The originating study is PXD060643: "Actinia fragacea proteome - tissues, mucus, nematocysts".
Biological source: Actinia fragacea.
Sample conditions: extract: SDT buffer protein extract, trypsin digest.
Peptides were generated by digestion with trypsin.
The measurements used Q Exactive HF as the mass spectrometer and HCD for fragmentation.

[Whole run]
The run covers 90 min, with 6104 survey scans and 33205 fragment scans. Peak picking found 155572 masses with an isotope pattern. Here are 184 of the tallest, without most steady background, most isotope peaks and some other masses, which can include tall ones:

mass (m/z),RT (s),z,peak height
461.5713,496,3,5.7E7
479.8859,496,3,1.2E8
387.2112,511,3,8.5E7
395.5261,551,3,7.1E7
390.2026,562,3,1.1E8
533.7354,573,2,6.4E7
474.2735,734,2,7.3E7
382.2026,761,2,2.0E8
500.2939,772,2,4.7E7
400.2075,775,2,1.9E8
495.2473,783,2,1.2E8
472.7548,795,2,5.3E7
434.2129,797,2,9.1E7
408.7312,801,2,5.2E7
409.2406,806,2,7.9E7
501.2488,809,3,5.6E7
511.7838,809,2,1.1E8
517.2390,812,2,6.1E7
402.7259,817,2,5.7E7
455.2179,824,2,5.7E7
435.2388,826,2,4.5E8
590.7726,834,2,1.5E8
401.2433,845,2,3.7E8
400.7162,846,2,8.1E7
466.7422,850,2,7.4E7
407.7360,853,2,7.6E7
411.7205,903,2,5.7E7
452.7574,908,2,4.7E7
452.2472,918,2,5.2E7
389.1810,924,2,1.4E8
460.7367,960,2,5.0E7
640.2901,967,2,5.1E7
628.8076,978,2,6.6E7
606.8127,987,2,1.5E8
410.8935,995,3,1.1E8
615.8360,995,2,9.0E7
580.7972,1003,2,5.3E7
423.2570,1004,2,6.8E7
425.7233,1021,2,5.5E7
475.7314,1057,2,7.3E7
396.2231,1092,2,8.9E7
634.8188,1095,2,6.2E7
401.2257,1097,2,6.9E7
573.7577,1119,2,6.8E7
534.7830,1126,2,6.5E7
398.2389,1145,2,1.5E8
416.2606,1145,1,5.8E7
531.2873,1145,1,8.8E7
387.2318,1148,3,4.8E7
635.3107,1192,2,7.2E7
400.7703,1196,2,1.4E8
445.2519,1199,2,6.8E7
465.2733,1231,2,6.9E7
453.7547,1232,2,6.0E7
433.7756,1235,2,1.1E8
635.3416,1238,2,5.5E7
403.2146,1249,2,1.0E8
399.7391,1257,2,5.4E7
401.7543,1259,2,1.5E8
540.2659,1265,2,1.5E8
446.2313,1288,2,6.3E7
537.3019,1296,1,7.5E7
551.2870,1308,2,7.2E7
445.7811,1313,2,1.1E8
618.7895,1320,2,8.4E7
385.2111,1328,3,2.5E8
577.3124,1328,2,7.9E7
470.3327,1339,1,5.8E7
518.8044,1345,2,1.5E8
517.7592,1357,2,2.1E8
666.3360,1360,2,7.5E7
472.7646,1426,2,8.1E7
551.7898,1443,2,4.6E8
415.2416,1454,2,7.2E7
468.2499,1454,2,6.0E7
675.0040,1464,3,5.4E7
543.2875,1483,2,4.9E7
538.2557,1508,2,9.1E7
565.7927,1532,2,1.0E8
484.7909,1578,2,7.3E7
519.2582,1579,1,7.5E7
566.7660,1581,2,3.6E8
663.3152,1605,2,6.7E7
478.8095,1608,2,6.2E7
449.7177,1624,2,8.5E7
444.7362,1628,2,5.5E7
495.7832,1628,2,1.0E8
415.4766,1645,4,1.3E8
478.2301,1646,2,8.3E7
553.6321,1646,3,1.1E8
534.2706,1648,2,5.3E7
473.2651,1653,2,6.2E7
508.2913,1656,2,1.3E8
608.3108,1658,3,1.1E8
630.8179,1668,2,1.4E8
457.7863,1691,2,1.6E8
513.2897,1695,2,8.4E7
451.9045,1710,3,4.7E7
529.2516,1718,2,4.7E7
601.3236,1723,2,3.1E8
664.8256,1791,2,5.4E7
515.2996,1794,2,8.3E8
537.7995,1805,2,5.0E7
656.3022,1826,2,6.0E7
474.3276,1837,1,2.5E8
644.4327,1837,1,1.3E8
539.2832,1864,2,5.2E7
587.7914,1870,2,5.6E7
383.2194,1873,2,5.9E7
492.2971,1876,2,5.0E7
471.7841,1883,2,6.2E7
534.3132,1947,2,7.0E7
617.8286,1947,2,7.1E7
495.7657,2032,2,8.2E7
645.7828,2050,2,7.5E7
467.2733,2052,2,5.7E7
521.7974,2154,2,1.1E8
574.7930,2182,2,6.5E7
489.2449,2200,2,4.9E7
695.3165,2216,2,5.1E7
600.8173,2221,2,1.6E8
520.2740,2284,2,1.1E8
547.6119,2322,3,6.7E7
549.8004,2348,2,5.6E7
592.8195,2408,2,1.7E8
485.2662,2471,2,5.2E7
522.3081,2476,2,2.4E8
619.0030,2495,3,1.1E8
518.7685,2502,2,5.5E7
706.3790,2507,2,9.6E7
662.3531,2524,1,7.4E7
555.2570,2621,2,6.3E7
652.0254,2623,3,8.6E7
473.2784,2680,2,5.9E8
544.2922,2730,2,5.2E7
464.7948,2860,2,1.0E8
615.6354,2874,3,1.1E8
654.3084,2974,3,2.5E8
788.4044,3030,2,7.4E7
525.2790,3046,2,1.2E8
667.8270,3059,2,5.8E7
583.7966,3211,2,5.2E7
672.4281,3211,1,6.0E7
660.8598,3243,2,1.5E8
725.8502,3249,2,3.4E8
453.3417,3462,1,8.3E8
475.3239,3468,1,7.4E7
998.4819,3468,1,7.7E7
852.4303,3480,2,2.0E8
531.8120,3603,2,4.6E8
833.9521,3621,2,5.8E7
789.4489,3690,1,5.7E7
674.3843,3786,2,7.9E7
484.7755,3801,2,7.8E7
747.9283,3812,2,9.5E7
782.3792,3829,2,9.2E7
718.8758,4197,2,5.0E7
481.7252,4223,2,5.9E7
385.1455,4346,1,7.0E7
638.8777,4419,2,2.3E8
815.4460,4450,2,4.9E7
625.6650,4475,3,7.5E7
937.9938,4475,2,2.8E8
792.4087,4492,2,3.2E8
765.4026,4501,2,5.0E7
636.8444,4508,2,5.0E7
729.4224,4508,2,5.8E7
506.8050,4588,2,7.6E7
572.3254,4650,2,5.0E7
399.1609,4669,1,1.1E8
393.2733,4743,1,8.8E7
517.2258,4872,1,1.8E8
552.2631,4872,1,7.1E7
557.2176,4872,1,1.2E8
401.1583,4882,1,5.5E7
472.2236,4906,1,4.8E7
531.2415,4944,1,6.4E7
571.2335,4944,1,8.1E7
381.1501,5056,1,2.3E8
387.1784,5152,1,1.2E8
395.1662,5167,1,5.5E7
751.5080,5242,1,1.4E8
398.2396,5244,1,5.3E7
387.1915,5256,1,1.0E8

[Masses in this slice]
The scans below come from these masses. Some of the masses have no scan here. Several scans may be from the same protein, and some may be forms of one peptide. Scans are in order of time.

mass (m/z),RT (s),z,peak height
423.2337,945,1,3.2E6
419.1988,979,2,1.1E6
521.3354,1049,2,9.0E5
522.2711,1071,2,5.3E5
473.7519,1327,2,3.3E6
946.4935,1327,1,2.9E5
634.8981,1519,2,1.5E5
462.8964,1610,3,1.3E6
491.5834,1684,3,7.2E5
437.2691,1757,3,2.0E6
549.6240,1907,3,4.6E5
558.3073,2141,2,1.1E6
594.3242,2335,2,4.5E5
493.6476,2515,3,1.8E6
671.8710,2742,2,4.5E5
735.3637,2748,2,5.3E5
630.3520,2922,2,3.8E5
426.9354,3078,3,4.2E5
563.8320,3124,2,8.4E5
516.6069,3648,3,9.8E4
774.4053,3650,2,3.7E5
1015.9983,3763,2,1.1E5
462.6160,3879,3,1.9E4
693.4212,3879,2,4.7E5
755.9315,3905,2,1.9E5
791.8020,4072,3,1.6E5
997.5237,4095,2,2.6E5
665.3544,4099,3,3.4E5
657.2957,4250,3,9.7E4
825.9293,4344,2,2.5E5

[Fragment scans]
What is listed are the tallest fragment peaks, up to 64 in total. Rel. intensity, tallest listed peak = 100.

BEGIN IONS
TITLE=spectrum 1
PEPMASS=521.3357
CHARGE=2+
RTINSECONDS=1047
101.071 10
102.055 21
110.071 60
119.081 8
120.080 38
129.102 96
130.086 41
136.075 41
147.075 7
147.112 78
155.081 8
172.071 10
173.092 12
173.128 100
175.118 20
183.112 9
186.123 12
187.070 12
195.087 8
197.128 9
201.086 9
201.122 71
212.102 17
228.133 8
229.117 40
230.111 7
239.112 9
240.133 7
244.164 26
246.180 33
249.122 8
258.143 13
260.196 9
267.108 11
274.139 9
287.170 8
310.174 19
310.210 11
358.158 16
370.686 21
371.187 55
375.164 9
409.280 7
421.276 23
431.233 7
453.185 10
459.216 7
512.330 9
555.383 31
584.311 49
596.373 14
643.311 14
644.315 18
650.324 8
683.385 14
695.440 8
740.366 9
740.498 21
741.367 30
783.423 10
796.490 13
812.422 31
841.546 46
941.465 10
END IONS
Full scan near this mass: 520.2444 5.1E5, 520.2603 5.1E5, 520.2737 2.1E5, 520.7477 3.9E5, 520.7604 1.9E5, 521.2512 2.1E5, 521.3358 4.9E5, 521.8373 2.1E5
Labelled peaks:
m/z 129.102: y1-H2O
m/z 130.086: y1-NH3
m/z 147.112: y1
m/z 173.128: a2
m/z 183.112: b2-H2O
m/z 201.122: b2
m/z 246.180: y2
m/z 287.170: TGK internal
m/z 310.210: PVI internal
m/z 409.280: PVIV internal
m/z 421.276: y8(2+)
m/z 512.330: precursor-H2O(2+)
m/z 555.383: y5
m/z 740.498: y7
m/z 796.490: b8
m/z 841.546: y8
What it could be: {"SLTGKPVIVK": "near certain"}

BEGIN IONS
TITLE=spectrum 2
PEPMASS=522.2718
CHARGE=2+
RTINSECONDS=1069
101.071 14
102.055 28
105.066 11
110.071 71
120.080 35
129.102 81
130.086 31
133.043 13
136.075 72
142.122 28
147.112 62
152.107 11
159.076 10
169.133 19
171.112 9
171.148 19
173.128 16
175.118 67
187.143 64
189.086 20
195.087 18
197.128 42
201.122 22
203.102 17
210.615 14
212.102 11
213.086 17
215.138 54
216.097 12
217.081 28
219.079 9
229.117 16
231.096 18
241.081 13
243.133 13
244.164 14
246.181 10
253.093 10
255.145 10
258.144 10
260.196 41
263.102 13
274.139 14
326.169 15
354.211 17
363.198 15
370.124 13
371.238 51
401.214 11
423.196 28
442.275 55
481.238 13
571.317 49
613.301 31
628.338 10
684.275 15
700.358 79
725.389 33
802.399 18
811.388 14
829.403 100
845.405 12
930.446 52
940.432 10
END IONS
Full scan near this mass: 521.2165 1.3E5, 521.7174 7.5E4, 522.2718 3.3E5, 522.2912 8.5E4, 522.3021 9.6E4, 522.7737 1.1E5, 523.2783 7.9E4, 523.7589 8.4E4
Labelled peaks:
m/z 102.055: immonium E
m/z 175.118: y1
m/z 187.143: a2
m/z 197.128: b2-H2O
m/z 215.138: b2
m/z 326.169: b3-H2O
m/z 354.211: y3-NH3
m/z 371.238: y3
m/z 442.275: y4
m/z 571.317: y5
m/z 700.358: y6
m/z 811.388: y7-H2O
m/z 829.403: y7
m/z 930.446: y8
What it could be: {"LTEEEAPVR": "near certain"}

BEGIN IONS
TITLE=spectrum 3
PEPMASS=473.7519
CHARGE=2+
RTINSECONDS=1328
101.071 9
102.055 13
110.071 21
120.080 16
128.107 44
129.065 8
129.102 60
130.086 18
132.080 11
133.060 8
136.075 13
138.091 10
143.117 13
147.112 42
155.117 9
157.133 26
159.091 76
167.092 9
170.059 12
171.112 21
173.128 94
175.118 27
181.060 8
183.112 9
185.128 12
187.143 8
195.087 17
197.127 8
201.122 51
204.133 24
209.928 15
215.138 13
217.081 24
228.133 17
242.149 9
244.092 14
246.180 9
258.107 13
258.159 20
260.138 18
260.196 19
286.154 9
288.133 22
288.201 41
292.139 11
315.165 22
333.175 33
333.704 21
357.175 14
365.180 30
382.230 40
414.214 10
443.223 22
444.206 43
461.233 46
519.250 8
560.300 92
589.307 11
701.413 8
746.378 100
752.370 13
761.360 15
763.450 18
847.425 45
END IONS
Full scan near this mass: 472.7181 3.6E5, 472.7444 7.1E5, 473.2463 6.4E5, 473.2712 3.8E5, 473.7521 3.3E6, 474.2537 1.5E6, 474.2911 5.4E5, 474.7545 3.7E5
Labelled peaks:
m/z 101.071: immonium Q
m/z 102.055: immonium E
m/z 129.102: y1-H2O
m/z 130.086: y1-NH3
m/z 147.112: y1
m/z 159.091: immonium W
m/z 173.128: a2
m/z 183.112: b2-H2O
m/z 201.122: b2
m/z 204.133: y2
m/z 228.133: VQ internal
m/z 258.107: QE internal
m/z 258.159: WV-CO internal
m/z 260.138: TW-CO internal
m/z 286.154: WV internal
m/z 288.133: TW internal
m/z 315.165: y3-H2O
m/z 333.175: y3
m/z 357.175: VQE internal
m/z 365.180: y6-NH3(2+)
m/z 414.214: WVQ internal
m/z 443.223: y4-H2O
m/z 444.206: y4-NH3
m/z 461.233: y4
m/z 560.300: y5
m/z 746.378: y6
m/z 847.425: y7
What it could be: {"VTWVQEGK": "near certain"}

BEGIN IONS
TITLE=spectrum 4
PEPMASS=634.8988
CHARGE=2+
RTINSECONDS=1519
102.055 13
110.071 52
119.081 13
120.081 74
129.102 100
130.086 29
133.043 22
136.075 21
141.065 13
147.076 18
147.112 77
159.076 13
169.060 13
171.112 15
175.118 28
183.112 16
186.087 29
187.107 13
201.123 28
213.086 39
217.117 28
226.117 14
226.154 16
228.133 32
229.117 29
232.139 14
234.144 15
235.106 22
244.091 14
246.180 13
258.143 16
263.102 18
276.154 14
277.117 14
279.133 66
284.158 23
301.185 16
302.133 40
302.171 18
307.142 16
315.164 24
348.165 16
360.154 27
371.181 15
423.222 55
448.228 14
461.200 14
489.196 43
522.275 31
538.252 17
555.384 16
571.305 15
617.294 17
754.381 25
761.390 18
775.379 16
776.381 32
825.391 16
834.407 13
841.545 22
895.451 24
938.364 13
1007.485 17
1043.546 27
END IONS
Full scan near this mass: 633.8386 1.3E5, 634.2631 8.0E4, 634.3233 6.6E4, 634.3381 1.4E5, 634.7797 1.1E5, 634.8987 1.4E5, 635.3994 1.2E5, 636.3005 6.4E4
Against scan 1, this peptide measures about 227.13 Da heavier. Shared peaks include scan 1's y1, y2, y5 and y8.
Labelled peaks:
m/z 129.102: y1-H2O
m/z 130.086: y1-NH3
m/z 147.112: y1
m/z 228.133: b2
m/z 246.180: y2
m/z 315.164: b3
m/z 555.384: y5
m/z 841.545: y8
What it could be: {"LNSLTGKPVIVK": "likely"}

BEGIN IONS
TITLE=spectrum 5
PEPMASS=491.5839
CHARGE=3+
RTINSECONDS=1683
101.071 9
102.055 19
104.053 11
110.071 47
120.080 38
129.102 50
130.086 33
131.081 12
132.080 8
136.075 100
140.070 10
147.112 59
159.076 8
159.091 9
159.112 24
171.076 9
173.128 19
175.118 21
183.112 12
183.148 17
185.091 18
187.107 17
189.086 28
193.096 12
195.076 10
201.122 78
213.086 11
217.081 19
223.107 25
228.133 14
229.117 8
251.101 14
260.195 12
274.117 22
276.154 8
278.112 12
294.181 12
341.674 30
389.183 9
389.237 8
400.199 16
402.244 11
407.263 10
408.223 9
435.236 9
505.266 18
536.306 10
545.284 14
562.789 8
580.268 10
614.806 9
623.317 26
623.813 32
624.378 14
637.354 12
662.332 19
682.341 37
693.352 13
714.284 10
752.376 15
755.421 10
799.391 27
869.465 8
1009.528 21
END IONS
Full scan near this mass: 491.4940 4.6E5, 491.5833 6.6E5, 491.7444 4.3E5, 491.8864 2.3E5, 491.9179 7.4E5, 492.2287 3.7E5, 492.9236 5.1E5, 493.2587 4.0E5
Labelled peaks:
m/z 102.055: immonium E
m/z 110.071: immonium H
m/z 129.102: y1-H2O
m/z 130.086: y1-NH3
m/z 136.075: immonium Y
m/z 147.112: y1
m/z 159.112: a2
m/z 187.107: b2
m/z 276.154: y2
m/z 389.237: y3
m/z 400.199: y7(2+)
m/z 505.266: y9(2+)
m/z 662.332: y6
m/z 799.391: y7
m/z 1009.528: y9
What it could be: {"VSYNPIHGTDIEK": "near certain"}

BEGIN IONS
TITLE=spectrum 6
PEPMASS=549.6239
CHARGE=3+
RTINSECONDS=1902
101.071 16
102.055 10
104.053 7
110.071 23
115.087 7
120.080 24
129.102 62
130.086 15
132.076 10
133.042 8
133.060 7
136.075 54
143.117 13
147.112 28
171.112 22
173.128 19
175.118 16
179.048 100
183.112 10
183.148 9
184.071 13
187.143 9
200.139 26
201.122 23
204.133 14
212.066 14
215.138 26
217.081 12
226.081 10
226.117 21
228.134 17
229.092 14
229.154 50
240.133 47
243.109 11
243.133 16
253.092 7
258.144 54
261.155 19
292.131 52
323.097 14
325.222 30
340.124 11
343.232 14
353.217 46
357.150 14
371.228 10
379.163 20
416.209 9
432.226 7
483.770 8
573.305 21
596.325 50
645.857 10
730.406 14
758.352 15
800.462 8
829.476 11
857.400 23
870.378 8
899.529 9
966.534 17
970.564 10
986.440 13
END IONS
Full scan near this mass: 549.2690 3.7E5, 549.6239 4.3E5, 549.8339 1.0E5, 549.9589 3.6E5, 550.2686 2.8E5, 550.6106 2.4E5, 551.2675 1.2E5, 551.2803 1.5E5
Labelled peaks:
m/z 101.071: immonium Q
m/z 102.055: immonium E
m/z 110.071: immonium H
m/z 129.102: y1-H2O
m/z 130.086: y1-NH3
m/z 147.112: y1
m/z 212.066: b2-NH3
m/z 229.092: b2
m/z 261.155: y2
m/z 340.124: b3-NH3
m/z 357.150: b3
m/z 483.770: y8(2+)
m/z 596.325: y10(2+)
m/z 645.857: y11(2+)
m/z 730.406: y6
m/z 829.476: y7
m/z 966.534: y8
What it could be: {"NNQVPQHVENLLNK": "near certain"}

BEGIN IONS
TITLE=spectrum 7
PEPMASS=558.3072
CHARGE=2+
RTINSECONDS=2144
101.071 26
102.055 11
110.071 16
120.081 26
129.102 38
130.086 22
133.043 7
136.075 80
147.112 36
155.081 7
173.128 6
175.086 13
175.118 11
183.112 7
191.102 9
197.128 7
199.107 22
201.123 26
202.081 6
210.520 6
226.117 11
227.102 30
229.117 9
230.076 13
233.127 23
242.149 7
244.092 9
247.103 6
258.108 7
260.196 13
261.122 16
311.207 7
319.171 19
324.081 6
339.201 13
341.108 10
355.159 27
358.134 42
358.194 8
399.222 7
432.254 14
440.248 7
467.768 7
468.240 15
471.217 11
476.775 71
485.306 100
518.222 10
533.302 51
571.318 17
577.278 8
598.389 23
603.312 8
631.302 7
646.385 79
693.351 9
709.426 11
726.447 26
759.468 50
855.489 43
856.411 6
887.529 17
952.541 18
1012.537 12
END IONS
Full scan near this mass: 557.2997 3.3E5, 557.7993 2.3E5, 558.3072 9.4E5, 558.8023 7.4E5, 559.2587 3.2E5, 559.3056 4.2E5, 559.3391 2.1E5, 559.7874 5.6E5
Labelled peaks:
m/z 101.071: immonium Q
m/z 102.055: immonium E
m/z 129.102: y1-H2O
m/z 130.086: y1-NH3
m/z 136.075: immonium Y
m/z 147.112: y1
m/z 226.117: PGA internal
m/z 233.127: a2
m/z 242.149: GAL internal
m/z 260.196: y2
m/z 261.122: b2
m/z 339.201: QIP internal
m/z 355.159: PEQ internal
m/z 467.768: y9-H2O(2+)
m/z 468.240: PEQI internal
m/z 476.775: y9(2+)
m/z 485.306: y5
m/z 518.222: b4
m/z 598.389: y6
m/z 603.312: a5
m/z 631.302: b5
m/z 709.426: y7-NH3
m/z 726.447: y7
m/z 855.489: y8
m/z 856.411: b8
m/z 952.541: y9
What it could be: {"YPEQIPGALK": "near certain"}

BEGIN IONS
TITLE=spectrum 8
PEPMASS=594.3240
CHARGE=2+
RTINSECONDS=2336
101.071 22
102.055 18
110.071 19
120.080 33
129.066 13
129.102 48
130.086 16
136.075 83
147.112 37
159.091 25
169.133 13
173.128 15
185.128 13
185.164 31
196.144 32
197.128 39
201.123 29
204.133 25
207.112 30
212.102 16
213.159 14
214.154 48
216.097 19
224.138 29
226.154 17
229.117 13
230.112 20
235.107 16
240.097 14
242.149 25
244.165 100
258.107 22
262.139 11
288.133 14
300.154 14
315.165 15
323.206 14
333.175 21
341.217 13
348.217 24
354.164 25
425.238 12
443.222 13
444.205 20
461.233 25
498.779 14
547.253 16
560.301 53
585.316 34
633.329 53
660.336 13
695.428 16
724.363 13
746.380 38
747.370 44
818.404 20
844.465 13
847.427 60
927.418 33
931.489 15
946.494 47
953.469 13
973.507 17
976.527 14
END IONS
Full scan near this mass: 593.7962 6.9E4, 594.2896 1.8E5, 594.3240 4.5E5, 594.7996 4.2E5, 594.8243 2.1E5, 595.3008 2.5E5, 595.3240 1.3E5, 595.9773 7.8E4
Compared with scan 3, this peptide measures about 241.14 Da heavier. Recurring here: scan 3's y1, y2, y3, y4, y5, y6 and y7.
Labelled peaks:
m/z 101.071: a1
m/z 102.055: immonium E
m/z 129.102: y1-H2O
m/z 130.086: y1-NH3
m/z 147.112: y1
m/z 159.091: immonium W
m/z 204.133: y2
m/z 214.154: a2
m/z 224.138: b2-H2O
m/z 242.149: b2
m/z 315.165: y3-H2O
m/z 323.206: b3-H2O
m/z 333.175: y3
m/z 341.217: b3
m/z 425.238: b4-NH3
m/z 443.222: y4-H2O
m/z 444.205: y4-NH3
m/z 461.233: y4
m/z 560.301: y5
m/z 585.316: precursor-H2O(2+)
m/z 746.380: y6
m/z 847.427: y7
m/z 946.494: y8
What it could be: {"QLVTWVQEGK": "near certain"}

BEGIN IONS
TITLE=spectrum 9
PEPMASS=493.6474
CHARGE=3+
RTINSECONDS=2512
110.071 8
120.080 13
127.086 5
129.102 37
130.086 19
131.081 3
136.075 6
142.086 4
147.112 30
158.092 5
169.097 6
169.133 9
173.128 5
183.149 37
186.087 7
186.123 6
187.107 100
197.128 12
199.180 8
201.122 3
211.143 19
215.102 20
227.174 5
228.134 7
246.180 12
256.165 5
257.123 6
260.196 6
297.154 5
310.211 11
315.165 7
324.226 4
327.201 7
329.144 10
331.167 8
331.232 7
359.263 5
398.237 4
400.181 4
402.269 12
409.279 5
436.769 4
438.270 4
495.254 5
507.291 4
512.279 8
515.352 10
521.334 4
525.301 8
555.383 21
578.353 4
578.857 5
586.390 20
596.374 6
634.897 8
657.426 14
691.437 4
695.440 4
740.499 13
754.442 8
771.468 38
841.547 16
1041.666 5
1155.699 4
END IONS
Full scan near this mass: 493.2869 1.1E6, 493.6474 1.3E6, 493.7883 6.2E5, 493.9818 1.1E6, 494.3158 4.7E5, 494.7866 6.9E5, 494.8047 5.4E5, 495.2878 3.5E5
Compared with scan 1, this peptide measures about 437.26 Da heavier. Recurring here: scan 1's y1, y2, y5, y7 and y8.
Labelled peaks:
m/z 129.102: y1-H2O
m/z 130.086: y1-NH3
m/z 147.112: y1
m/z 183.149: a2
m/z 211.143: b2
m/z 246.180: y2
m/z 297.154: LNS-H2O internal
m/z 310.211: PVI internal
m/z 315.165: LNS internal
m/z 324.226: b3
m/z 359.263: y3
m/z 409.279: PVIV internal
m/z 438.270: b4
m/z 507.291: b5-H2O
m/z 521.334: y10(2+)
m/z 525.301: b5
m/z 555.383: y5
m/z 578.353: y11(2+)
m/z 578.857: y11(2+) iso1
m/z 634.897: y12(2+)
m/z 691.437: y13(2+)
m/z 740.499: y7
m/z 841.547: y8
m/z 1041.666: y10
m/z 1155.699: y11
What it could be: {"PLLNSLTGKPVIVK": "near certain"}

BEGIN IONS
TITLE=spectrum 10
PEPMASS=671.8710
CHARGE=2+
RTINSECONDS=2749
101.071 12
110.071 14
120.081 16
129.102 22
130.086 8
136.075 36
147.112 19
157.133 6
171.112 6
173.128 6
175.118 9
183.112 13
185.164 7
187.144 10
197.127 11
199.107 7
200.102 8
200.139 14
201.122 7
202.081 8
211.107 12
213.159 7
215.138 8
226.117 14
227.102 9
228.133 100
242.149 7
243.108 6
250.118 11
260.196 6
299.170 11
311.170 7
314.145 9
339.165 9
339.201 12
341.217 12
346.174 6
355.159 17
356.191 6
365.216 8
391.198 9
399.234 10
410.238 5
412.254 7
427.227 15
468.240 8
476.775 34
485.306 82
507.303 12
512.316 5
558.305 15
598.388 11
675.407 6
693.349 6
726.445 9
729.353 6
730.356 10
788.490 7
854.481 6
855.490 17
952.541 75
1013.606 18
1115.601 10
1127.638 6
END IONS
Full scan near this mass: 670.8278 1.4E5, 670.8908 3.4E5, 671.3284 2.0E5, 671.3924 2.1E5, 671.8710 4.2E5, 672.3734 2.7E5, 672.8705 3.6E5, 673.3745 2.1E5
Relative to scan 7, the neutral mass is about 227.13 Da heavier. Recurring here: scan 7's y1, y2, y5, y6, y7, y8, y9 and y9(2+).
Labelled peaks:
m/z 101.071: immonium Q
m/z 129.102: y1-H2O
m/z 130.086: y1-NH3
m/z 136.075: immonium Y
m/z 147.112: y1
m/z 199.107: PE-CO internal
m/z 200.139: a2
m/z 211.107: b2-NH3
m/z 226.117: PGA internal
m/z 227.102: PE internal
m/z 228.133: b2
m/z 242.149: QI internal
m/z 260.196: y2
m/z 339.201: QIP internal
m/z 355.159: PEQ internal
m/z 391.198: b3
m/z 468.240: PEQI internal
m/z 476.775: y9(2+)
m/z 485.306: y5
m/z 558.305: y10(2+)
m/z 598.388: y6
m/z 726.445: y7
m/z 855.490: y8
m/z 952.541: y9
m/z 1115.601: y10
What it could be: {"LNYPEQIPGALK": "near certain"}

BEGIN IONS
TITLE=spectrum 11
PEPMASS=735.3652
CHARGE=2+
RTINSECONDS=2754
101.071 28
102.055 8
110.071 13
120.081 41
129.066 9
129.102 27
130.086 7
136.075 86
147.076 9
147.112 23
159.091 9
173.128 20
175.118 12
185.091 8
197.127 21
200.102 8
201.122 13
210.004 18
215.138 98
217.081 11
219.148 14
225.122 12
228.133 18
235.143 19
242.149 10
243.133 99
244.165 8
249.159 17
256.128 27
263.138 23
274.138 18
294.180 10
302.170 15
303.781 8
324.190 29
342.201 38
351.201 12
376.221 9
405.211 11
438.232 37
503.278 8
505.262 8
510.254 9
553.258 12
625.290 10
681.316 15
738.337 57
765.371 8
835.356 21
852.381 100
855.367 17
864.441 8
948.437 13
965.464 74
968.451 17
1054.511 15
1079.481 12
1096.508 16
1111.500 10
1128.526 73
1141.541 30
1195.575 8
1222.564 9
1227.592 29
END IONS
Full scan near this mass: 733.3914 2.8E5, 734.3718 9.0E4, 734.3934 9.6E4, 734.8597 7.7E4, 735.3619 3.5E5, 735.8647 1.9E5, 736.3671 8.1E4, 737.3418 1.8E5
Labelled peaks:
m/z 101.071: immonium Q
m/z 102.055: immonium E
m/z 136.075: immonium Y
m/z 173.128: a2
m/z 175.118: y1
m/z 201.122: b2
m/z 625.290: y5
m/z 1054.511: y9
m/z 1141.541: y10
What it could be: {"SLQSSLTQYAESR": "toss-up"}

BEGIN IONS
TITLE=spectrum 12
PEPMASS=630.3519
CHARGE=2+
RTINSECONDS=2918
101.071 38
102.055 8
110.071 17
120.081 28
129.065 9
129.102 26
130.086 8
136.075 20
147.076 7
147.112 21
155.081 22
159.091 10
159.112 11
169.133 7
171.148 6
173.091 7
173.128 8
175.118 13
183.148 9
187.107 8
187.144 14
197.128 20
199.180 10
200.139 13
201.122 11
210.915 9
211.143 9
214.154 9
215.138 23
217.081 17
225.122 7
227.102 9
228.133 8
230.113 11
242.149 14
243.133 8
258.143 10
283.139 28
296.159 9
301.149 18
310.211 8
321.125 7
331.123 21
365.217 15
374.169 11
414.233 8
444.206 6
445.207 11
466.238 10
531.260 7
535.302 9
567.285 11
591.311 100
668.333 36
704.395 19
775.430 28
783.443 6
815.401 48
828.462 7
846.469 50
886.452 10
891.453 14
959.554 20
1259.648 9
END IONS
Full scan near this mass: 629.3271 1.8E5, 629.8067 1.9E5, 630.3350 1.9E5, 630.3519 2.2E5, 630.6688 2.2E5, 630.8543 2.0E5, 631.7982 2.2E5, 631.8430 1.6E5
Labelled peaks:
m/z 101.071: immonium Q
m/z 102.055: immonium E
m/z 120.081: immonium F
m/z 129.102: y1-H2O
m/z 130.086: y1-NH3
m/z 147.112: y1
m/z 155.081: b2-H2O
m/z 173.091: b2
m/z 200.139: y2-H2O
m/z 201.122: y2-NH3
m/z 283.139: b3-H2O
m/z 301.149: b3
m/z 365.217: y3
m/z 374.169: PEF internal
m/z 414.233: b4
m/z 445.207: PEFA internal
m/z 535.302: y10-H2O(2+)
m/z 591.311: y5
m/z 704.395: y6
m/z 775.430: y7
m/z 828.462: y8-H2O
m/z 846.469: y8
m/z 959.554: y9
What it could be: {"ATQLAAIPEFAK": "near certain"}

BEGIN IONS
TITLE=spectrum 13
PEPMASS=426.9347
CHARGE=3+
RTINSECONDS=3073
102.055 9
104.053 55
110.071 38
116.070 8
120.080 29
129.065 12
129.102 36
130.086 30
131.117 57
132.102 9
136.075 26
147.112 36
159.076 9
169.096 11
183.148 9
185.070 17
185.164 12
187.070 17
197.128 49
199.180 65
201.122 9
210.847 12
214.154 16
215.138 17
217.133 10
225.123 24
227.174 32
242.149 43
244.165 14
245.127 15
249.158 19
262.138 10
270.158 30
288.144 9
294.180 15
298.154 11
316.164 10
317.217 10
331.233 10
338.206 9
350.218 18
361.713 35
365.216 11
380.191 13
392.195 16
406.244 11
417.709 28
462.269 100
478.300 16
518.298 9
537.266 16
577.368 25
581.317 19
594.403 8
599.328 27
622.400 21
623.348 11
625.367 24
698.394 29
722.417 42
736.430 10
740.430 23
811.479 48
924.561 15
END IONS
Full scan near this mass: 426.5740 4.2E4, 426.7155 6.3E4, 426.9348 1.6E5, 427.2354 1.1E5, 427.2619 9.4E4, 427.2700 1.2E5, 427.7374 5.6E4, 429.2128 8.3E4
Labelled peaks:
m/z 110.071: immonium H
m/z 120.080: immonium F
m/z 129.102: y1-H2O
m/z 130.086: y1-NH3
m/z 147.112: y1
m/z 214.154: a2
m/z 225.123: b2-NH3
m/z 242.149: b2
m/z 294.180: y2
m/z 316.164: PAF internal
m/z 338.206: b3-NH3
m/z 350.218: LVH internal
m/z 365.216: y3
m/z 406.244: y7(2+)
m/z 462.269: y4
m/z 599.328: y5
m/z 698.394: y6
m/z 811.479: y7
m/z 924.561: y8
What it could be: {"LQLILVHPAFK": "near certain"}

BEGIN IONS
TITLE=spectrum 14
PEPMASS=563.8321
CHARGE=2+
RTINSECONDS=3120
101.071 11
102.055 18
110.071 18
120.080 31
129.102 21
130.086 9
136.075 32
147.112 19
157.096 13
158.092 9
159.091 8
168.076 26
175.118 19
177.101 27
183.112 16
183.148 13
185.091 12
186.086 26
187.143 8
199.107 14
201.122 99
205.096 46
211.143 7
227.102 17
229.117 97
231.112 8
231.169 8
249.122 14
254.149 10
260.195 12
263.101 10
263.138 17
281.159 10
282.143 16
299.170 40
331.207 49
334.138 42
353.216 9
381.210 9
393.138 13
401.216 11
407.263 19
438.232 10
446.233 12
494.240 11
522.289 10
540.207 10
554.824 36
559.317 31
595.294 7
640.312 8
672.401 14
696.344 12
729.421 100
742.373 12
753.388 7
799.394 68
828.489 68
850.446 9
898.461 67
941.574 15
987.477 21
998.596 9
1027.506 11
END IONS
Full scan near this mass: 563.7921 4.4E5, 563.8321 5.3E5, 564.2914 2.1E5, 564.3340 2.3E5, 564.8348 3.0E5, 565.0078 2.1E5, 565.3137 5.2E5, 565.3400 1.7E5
Labelled peaks:
m/z 101.071: a1
m/z 158.092: a2
m/z 168.076: b2-H2O
m/z 175.118: y1
m/z 186.086: b2
m/z 281.159: b3-H2O
m/z 282.143: b3-NH3
m/z 299.170: b3
m/z 331.207: y3
m/z 381.210: b4-NH3
m/z 438.232: b5-NH3
m/z 446.233: y4
m/z 554.824: precursor-H2O(2+)
m/z 559.317: y5
m/z 672.401: y6
m/z 729.421: y7
m/z 828.489: y8
m/z 941.574: y9
m/z 998.596: y10
What it could be: {"QGIVGIIDGVR": "near certain"}

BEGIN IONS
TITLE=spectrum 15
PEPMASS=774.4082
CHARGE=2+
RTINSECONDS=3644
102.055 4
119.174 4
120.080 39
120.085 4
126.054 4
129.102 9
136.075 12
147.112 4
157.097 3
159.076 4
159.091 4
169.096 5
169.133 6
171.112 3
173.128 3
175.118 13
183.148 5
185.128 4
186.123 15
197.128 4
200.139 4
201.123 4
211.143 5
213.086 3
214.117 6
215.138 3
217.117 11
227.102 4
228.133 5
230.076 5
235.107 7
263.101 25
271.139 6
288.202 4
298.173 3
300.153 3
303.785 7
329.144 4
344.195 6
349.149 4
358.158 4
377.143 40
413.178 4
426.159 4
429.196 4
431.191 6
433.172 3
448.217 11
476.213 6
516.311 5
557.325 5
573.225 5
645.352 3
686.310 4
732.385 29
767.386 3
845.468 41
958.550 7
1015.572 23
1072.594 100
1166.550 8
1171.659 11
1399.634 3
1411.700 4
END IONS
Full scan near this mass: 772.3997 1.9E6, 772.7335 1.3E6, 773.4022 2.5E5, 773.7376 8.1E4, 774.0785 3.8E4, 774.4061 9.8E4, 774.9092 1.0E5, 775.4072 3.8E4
Labelled peaks:
m/z 102.055: immonium E
m/z 120.080: immonium F
m/z 129.102: VG-CO internal
m/z 157.097: VG internal
m/z 171.112: GI internal
m/z 173.128: IS-CO internal
m/z 175.118: y1
m/z 186.123: NV-CO internal
m/z 201.123: IS internal
m/z 214.117: NV internal
m/z 228.133: GGI internal
m/z 230.076: DN internal
m/z 235.107: a2
m/z 263.101: b2
m/z 271.139: NVG internal
m/z 288.202: y2
m/z 329.144: DNV internal
m/z 349.149: a3
m/z 358.158: EEV internal
m/z 377.143: b3
m/z 448.217: a4
m/z 476.213: b4
m/z 516.311: y4
m/z 573.225: b6-NH3
m/z 645.352: y5
m/z 686.310: b7-NH3
m/z 732.385: y6
m/z 845.468: y7
m/z 958.550: y8
m/z 1015.572: y9
m/z 1072.594: y10
m/z 1171.659: y11
What it could be: {"FDNVGGIISEEVIR": "near certain"}

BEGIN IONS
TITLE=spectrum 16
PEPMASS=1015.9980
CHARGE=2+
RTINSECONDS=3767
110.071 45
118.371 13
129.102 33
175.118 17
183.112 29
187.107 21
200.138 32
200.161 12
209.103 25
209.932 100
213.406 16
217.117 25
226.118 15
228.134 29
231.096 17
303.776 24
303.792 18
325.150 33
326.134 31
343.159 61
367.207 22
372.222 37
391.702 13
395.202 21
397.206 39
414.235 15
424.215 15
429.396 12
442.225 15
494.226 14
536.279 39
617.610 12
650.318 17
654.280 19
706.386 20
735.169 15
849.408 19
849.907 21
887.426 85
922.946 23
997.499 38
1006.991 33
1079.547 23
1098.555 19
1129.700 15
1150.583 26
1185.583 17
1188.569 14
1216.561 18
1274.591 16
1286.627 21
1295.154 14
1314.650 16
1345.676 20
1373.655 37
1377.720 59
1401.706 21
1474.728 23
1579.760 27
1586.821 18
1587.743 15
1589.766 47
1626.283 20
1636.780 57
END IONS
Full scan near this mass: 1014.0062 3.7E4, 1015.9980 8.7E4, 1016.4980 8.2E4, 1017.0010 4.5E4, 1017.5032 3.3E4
Labelled peaks: no ion series assigned
What it could be: none found

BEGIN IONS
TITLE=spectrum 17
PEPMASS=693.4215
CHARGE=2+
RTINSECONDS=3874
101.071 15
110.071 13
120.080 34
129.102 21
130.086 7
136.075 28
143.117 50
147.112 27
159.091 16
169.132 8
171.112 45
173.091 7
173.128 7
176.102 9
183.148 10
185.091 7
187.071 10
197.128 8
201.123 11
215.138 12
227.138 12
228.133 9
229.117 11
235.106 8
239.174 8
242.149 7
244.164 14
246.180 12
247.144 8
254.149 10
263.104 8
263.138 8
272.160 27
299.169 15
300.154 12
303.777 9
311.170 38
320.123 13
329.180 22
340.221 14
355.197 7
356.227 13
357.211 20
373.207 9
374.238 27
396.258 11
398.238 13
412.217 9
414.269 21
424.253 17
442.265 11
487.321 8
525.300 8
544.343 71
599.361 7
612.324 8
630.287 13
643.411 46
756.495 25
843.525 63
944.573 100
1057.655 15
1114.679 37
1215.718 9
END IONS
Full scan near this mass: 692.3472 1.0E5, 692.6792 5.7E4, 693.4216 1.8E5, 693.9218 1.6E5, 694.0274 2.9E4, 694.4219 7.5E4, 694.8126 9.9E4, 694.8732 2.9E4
Labelled peaks:
m/z 101.071: immonium Q
m/z 129.102: y1-H2O
m/z 130.086: y1-NH3
m/z 143.117: a2
m/z 147.112: y1
m/z 171.112: b2
m/z 173.128: SL-CO internal
m/z 197.128: LT-H2O internal
m/z 201.123: SL internal
m/z 215.138: LT internal
m/z 228.133: QV internal
m/z 242.149: IQ internal
m/z 244.164: a3
m/z 246.180: y2
m/z 254.149: b3-H2O
m/z 272.160: b3
m/z 299.169: GIQ internal
m/z 311.170: b4-H2O
m/z 329.180: b4
m/z 356.227: y3-H2O
m/z 357.211: y3-NH3
m/z 373.207: TGLT internal
m/z 374.238: y3
m/z 398.238: VGIQ internal
m/z 414.269: a5
m/z 424.253: b5-H2O
m/z 442.265: b5
m/z 487.321: y4
m/z 525.300: b6-H2O
m/z 544.343: y5
m/z 599.361: y12-H2O(2+)
m/z 643.411: y6
m/z 756.495: y7
m/z 843.525: y8
m/z 944.573: y9
m/z 1057.655: y10
m/z 1114.679: y11
m/z 1215.718: y12
What it could be: {"GLTGLTSLVGIQVK": "near certain"}

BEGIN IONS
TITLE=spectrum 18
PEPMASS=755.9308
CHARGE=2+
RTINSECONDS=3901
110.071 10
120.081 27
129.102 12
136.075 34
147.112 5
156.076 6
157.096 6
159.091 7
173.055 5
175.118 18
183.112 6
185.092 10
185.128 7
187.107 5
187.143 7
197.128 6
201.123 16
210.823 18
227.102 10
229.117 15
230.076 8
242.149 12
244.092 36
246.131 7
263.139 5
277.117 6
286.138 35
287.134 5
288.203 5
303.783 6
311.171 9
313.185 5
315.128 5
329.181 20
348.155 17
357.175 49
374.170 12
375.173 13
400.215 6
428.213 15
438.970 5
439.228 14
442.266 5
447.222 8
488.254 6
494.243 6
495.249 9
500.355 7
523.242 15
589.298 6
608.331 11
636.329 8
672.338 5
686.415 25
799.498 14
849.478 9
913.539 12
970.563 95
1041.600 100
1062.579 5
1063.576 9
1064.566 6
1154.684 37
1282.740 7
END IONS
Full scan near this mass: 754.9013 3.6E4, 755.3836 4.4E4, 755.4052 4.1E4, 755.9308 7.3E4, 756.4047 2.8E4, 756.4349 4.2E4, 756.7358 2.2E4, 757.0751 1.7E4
Labelled peaks:
m/z 173.055: DG internal
m/z 175.118: y1
m/z 185.128: AL internal
m/z 201.123: a2
m/z 229.117: b2
m/z 242.149: GAL internal
m/z 244.092: DGA internal
m/z 286.138: b3
m/z 288.203: y2
m/z 313.185: GALA internal
m/z 329.181: a4
m/z 357.175: b4
m/z 500.355: y4
m/z 686.415: y6
m/z 799.498: y7
m/z 913.539: y8
m/z 970.563: y9
m/z 1041.600: y10
m/z 1154.684: y11
m/z 1282.740: y13
What it could be: {"IDGALAGNLGEVLIR": "near certain"}

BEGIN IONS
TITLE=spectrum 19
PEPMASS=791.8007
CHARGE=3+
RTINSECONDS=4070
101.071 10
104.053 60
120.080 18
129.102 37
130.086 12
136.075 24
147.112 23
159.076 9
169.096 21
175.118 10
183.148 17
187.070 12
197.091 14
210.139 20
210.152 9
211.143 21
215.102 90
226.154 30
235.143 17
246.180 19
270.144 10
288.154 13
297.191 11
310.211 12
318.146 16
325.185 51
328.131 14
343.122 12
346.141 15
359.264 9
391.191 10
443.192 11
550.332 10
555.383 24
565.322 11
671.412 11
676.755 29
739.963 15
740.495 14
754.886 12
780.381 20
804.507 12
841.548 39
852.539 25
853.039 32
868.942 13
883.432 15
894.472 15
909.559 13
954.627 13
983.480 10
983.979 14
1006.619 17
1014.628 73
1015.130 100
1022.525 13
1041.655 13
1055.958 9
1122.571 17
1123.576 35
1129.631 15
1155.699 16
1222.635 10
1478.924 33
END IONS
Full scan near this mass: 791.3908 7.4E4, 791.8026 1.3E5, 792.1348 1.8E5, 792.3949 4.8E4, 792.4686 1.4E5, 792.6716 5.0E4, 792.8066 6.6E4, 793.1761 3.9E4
Against scan 9, this peptide measures about 894.46 Da heavier. Recurring here: scan 9's y1, y2, y3, y5, y7, y8, y10 and y11.
Labelled peaks:
m/z 104.053: immonium M
m/z 129.102: y1-H2O
m/z 130.086: y1-NH3
m/z 147.112: y1
m/z 159.076: TG internal
m/z 183.148: PL-CO internal
m/z 197.091: b2-H2O
m/z 211.143: PL internal
m/z 215.102: b2
m/z 226.154: PK internal
m/z 246.180: y2
m/z 310.211: PVI internal
m/z 318.146: a3
m/z 325.185: PLN internal
m/z 328.131: b3-H2O
m/z 346.141: b3
m/z 359.264: y3
m/z 443.192: b4
m/z 550.332: PLNPK internal
m/z 555.383: y5
m/z 676.755: y19(3+)
m/z 739.963: y14(2+)
m/z 740.495: y7
m/z 841.548: y8
m/z 852.539: y16(2+)
m/z 853.039: y16(2+) iso1
m/z 909.559: y17(2+)
m/z 954.627: y9
m/z 1014.628: y19(2+)
m/z 1015.130: y19(2+) iso1
m/z 1041.655: y10
m/z 1155.699: y11
m/z 1478.924: y14
What it could be: {"(ac)-ATMPLNPKPLLNSLTGKPVIVK": "near certain"}

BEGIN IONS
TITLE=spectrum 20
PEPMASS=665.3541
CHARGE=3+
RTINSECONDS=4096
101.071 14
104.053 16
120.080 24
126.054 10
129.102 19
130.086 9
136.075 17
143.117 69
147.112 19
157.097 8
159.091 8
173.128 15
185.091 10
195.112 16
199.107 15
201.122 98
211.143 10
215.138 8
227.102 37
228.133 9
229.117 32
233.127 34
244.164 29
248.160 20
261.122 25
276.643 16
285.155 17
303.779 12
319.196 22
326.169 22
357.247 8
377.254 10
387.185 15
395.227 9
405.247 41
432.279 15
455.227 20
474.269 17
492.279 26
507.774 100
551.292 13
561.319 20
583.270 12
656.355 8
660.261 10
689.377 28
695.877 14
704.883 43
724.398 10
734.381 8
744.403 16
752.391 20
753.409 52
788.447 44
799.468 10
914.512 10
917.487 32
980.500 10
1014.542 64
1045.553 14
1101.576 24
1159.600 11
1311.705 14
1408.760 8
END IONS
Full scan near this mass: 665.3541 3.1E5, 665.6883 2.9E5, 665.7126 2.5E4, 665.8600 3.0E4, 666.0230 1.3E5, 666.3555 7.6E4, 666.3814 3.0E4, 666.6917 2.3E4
Labelled peaks:
m/z 101.071: immonium Q
m/z 129.102: y1-H2O
m/z 130.086: y1-NH3
m/z 136.075: immonium Y
m/z 147.112: y1
m/z 157.097: SP-CO internal
m/z 185.091: SP internal
m/z 195.112: PP internal
m/z 199.107: PE-CO internal
m/z 201.122: a2
m/z 211.143: LP internal
m/z 227.102: PE internal
m/z 228.133: VQ internal
m/z 229.117: b2
m/z 233.127: PY-CO internal
m/z 248.160: y2
m/z 261.122: PY internal
m/z 319.196: y3
m/z 326.169: b3
m/z 395.227: PPLS internal
m/z 405.247: PPPL internal
m/z 432.279: y4
m/z 455.227: PYPP internal
m/z 492.279: PPPLS internal
m/z 507.774: y9(2+)
m/z 551.292: y10(2+)
m/z 561.319: y5
m/z 583.270: PEVQE internal
m/z 656.355: y12(2+)
m/z 689.377: y6
m/z 695.877: y13-H2O(2+)
m/z 704.883: y13(2+)
m/z 744.403: y14-H2O(2+)
m/z 753.409: y14(2+)
m/z 788.447: y7
m/z 917.487: y8
m/z 980.500: b9
m/z 1014.542: y9
m/z 1101.576: y10
m/z 1311.705: y12
m/z 1408.760: y13
What it could be: {"DLPYPPPLSPEVQEIATK": "near certain"}

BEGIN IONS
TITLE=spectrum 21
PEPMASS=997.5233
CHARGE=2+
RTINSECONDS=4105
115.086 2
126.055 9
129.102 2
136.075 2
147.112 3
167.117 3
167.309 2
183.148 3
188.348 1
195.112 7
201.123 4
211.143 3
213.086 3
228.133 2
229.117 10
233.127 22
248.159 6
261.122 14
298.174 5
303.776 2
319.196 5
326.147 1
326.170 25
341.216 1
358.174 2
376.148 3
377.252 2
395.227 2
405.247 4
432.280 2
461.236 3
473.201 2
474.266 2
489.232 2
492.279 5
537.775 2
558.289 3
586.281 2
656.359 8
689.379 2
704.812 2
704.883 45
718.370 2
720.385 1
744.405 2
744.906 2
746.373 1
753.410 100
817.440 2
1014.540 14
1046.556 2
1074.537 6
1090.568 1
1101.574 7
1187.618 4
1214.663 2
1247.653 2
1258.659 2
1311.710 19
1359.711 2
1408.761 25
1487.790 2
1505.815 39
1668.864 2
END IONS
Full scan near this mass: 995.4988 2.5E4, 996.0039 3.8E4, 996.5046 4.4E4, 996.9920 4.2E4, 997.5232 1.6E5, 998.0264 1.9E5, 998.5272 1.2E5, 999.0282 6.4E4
Same neutral mass as scan 20, at another charge and at about the same time. The peaks in common include scan 20's y6, y9, y10, y12, y12(2+), y13, y13(2+) and y14(2+).
Labelled peaks:
m/z 129.102: y1-H2O
m/z 136.075: immonium Y
m/z 147.112: y1
m/z 167.117: PP-CO internal
m/z 183.148: LP-CO internal
m/z 195.112: PP internal
m/z 201.123: a2
m/z 211.143: LP internal
m/z 228.133: VQ internal
m/z 229.117: b2
m/z 233.127: PY-CO internal
m/z 248.159: y2
m/z 261.122: PY internal
m/z 298.174: a3
m/z 319.196: y3
m/z 326.170: b3
m/z 358.174: PYP internal
m/z 395.227: PPLS internal
m/z 405.247: PPPL internal
m/z 432.280: y4
m/z 461.236: a4
m/z 489.232: b4
m/z 492.279: PPPLS internal
m/z 558.289: a5
m/z 586.281: b5
m/z 656.359: y12(2+)
m/z 689.379: y6
m/z 704.883: y13(2+)
m/z 744.405: y14-H2O(2+)
m/z 744.906: y14-H2O(2+) iso1
m/z 753.410: y14(2+)
m/z 1014.540: y9
m/z 1101.574: y10
m/z 1214.663: y11
m/z 1311.710: y12
m/z 1408.761: y13
m/z 1487.790: y14-H2O
m/z 1505.815: y14
m/z 1668.864: y15
What it could be: {"DLPYPPPLSPEVQEIATK": "near certain"}

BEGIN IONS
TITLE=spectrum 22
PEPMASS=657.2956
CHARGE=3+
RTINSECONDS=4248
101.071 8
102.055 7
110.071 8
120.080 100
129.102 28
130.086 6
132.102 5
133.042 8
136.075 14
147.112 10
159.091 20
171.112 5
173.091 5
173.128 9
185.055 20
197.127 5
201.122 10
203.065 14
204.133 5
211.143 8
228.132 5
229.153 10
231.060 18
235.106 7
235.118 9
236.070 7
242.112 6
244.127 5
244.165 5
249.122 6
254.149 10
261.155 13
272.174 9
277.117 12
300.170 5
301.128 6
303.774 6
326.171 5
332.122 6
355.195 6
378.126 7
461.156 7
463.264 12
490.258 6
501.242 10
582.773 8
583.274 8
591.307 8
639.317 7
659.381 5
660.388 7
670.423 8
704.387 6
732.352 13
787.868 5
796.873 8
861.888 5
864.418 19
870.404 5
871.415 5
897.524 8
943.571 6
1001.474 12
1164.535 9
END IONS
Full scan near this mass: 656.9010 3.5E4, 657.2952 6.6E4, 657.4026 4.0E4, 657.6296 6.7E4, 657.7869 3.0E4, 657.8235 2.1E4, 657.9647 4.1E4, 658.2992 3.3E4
Labelled peaks:
m/z 101.071: immonium Q
m/z 102.055: immonium E
m/z 110.071: immonium H
m/z 120.080: immonium F
m/z 129.102: y1-H2O
m/z 130.086: y1-NH3
m/z 133.042: immonium C(cam)
m/z 136.075: immonium Y
m/z 147.112: y1
m/z 159.091: immonium W
m/z 203.065: a2
m/z 231.060: b2
m/z 244.127: y2-NH3
m/z 249.122: FE-CO internal
m/z 261.155: y2
m/z 272.174: WL-CO internal
m/z 277.117: FE internal
m/z 300.170: WL internal
m/z 301.128: YH internal
m/z 378.126: b3
m/z 461.156: YHC(cam) internal
m/z 490.258: y4
m/z 501.242: y8(2+)
m/z 582.773: y9(2+)
m/z 583.274: y9(2+) iso1
m/z 591.307: y5
m/z 639.317: y10(2+)
m/z 704.387: y6
m/z 732.352: y11(2+)
m/z 787.868: y12-H2O(2+)
m/z 796.873: y12(2+)
m/z 861.888: y13-NH3(2+)
m/z 864.418: y7
m/z 870.404: y13(2+)
m/z 1001.474: y8
m/z 1164.535: y9
What it could be: {"DDFEWLYHC(cam)LTTQNK": "near certain"}

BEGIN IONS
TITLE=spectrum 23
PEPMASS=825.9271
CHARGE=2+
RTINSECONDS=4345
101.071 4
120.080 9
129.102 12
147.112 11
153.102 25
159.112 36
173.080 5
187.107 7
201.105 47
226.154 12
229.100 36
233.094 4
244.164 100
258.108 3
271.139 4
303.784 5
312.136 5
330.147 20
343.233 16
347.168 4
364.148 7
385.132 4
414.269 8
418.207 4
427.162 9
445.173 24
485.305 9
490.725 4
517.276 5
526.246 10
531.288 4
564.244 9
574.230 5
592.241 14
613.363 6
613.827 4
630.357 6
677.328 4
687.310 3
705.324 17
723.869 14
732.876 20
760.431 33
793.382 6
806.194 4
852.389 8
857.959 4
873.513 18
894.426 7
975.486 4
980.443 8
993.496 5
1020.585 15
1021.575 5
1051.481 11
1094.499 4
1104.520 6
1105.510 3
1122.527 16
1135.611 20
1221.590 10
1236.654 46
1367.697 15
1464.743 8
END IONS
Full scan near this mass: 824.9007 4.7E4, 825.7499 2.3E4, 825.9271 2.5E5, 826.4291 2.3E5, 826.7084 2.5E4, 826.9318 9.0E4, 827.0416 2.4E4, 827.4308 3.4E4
Labelled peaks:
m/z 101.071: immonium Q
m/z 120.080: immonium F
m/z 129.102: y1-H2O
m/z 147.112: y1
m/z 159.112: a2
m/z 187.107: b2
m/z 201.105: PM-CO internal
m/z 226.154: y2-H2O
m/z 229.100: PM internal
m/z 233.094: MT internal
m/z 244.164: y2
m/z 271.139: QAA internal
m/z 312.136: PMT-H2O internal
m/z 330.147: PMT internal
m/z 343.233: y3
m/z 347.168: FQA internal
m/z 364.148: TDF internal
m/z 414.269: y4
m/z 418.207: FQAA internal
m/z 445.173: PMTD internal
m/z 485.305: y5
m/z 592.241: PMTDF internal
m/z 613.363: y6
m/z 705.324: PMTDFI internal
m/z 723.869: y13-H2O(2+)
m/z 732.876: y13(2+)
m/z 760.431: y7
m/z 873.513: y8
m/z 1020.585: y9
m/z 1135.611: y10
m/z 1236.654: y11
m/z 1367.697: y12
m/z 1464.743: y13
What it could be: {"SVPMTDFIFQAAVPK": "near certain"}

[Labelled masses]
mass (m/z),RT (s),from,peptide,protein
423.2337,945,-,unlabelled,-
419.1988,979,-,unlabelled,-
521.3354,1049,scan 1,SLTGKPVIVK,Sm protein F (A0A6P8IWL6)
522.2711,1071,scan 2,LTEEEAPVR,Sorting nexin-5-like (A0A6P8IP58)
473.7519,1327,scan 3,VTWVQEGK,15-oxoprostaglandin 13-reductase (A0A6P8IL17)
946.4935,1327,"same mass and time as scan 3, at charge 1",VTWVQEGK,15-oxoprostaglandin 13-reductase (A0A6P8IL17)
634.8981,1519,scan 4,LNSLTGKPVIVK (uncertain),"Sm protein F (A0A6P8IWL6), if the peptide is right"
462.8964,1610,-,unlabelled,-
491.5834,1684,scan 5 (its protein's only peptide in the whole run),VSYNPIHGTDIEK,Uncharacterized protein LOC116306451 (A0A6P8J2T4) (rests on one peptide)
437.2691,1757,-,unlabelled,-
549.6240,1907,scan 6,NNQVPQHVENLLNK,Enolase 4 (A0A6P8HHW2)
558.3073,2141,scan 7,YPEQIPGALK,15-oxoprostaglandin 13-reductase (A0A6P8IL17)
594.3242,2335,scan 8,QLVTWVQEGK,15-oxoprostaglandin 13-reductase (A0A6P8IL17)
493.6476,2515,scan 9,PLLNSLTGKPVIVK,Sm protein F (A0A6P8IWL6)
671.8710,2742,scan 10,LNYPEQIPGALK,15-oxoprostaglandin 13-reductase (A0A6P8IL17)
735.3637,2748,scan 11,SLQSSLTQYAESR (uncertain),"Sorting nexin-5-like (A0A6P8IP58), if the peptide is right"
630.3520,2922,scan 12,ATQLAAIPEFAK,Coatomer subunit gamma (A0A6P8I446)
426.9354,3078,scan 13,LQLILVHPAFK,Sorting nexin-5-like (A0A6P8IP58)
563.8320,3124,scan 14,QGIVGIIDGVR,Enolase 4 (A0A6P8HHW2)
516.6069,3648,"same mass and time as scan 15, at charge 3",FDNVGGIISEEVIR,15-oxoprostaglandin 13-reductase (A0A6P8IL17)
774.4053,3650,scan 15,FDNVGGIISEEVIR,15-oxoprostaglandin 13-reductase (A0A6P8IL17)
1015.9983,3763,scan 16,unlabelled,-
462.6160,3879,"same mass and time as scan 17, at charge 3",GLTGLTSLVGIQVK,15-oxoprostaglandin 13-reductase (A0A6P8IL17)
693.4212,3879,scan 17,GLTGLTSLVGIQVK,15-oxoprostaglandin 13-reductase (A0A6P8IL17)
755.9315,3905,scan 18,IDGALAGNLGEVLIR,Sm protein F (A0A6P8IWL6)
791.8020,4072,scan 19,(ac)-ATMPLNPKPLLNSLTGKPVIVK,Sm protein F (A0A6P8IWL6)
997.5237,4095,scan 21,DLPYPPPLSPEVQEIATK,15-oxoprostaglandin 13-reductase (A0A6P8IL17)
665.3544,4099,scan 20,DLPYPPPLSPEVQEIATK,15-oxoprostaglandin 13-reductase (A0A6P8IL17)
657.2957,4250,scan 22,DDFEWLYHC(cam)LTTQNK,Sorting nexin-5-like (A0A6P8IP58)
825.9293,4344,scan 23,SVPMTDFIFQAAVPK,AP-1 complex subunit gamma (A0A6P8HHK9)

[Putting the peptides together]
- Scans 1, 9, 18 and 19: 4 peptides of Sm protein F (LOC116305931, A0A6P8IWL6, Actinia tenebrosa). These scans cover residues 2-23 and 52-66 of its 87 residues. Scan 4 may belong here too.
- Scans 2, 13 and 22: 3 peptides of Sorting nexin-5-like (LOC116303291, A0A6P8IP58, Actinia tenebrosa). These scans cover residues 48-62, 113-123 and 132-140 of its 369 residues. Scan 11 may belong here too.
- Scans 3, 7, 8, 10, 15, 17, 20 and 21: 7 peptides of 15-oxoprostaglandin 13-reductase (LOC116302321, A0A6P8IL17, Actinia tenebrosa). These scans cover residues 139-152, 234-247, 267-284 and 295-316 of its 353 residues.
- Scans 6 and 14: 2 peptides of Enolase 4 (LOC116292284, A0A6P8HHW2, Actinia tenebrosa). These scans cover residues 22-35 and 439-449 of its 605 residues.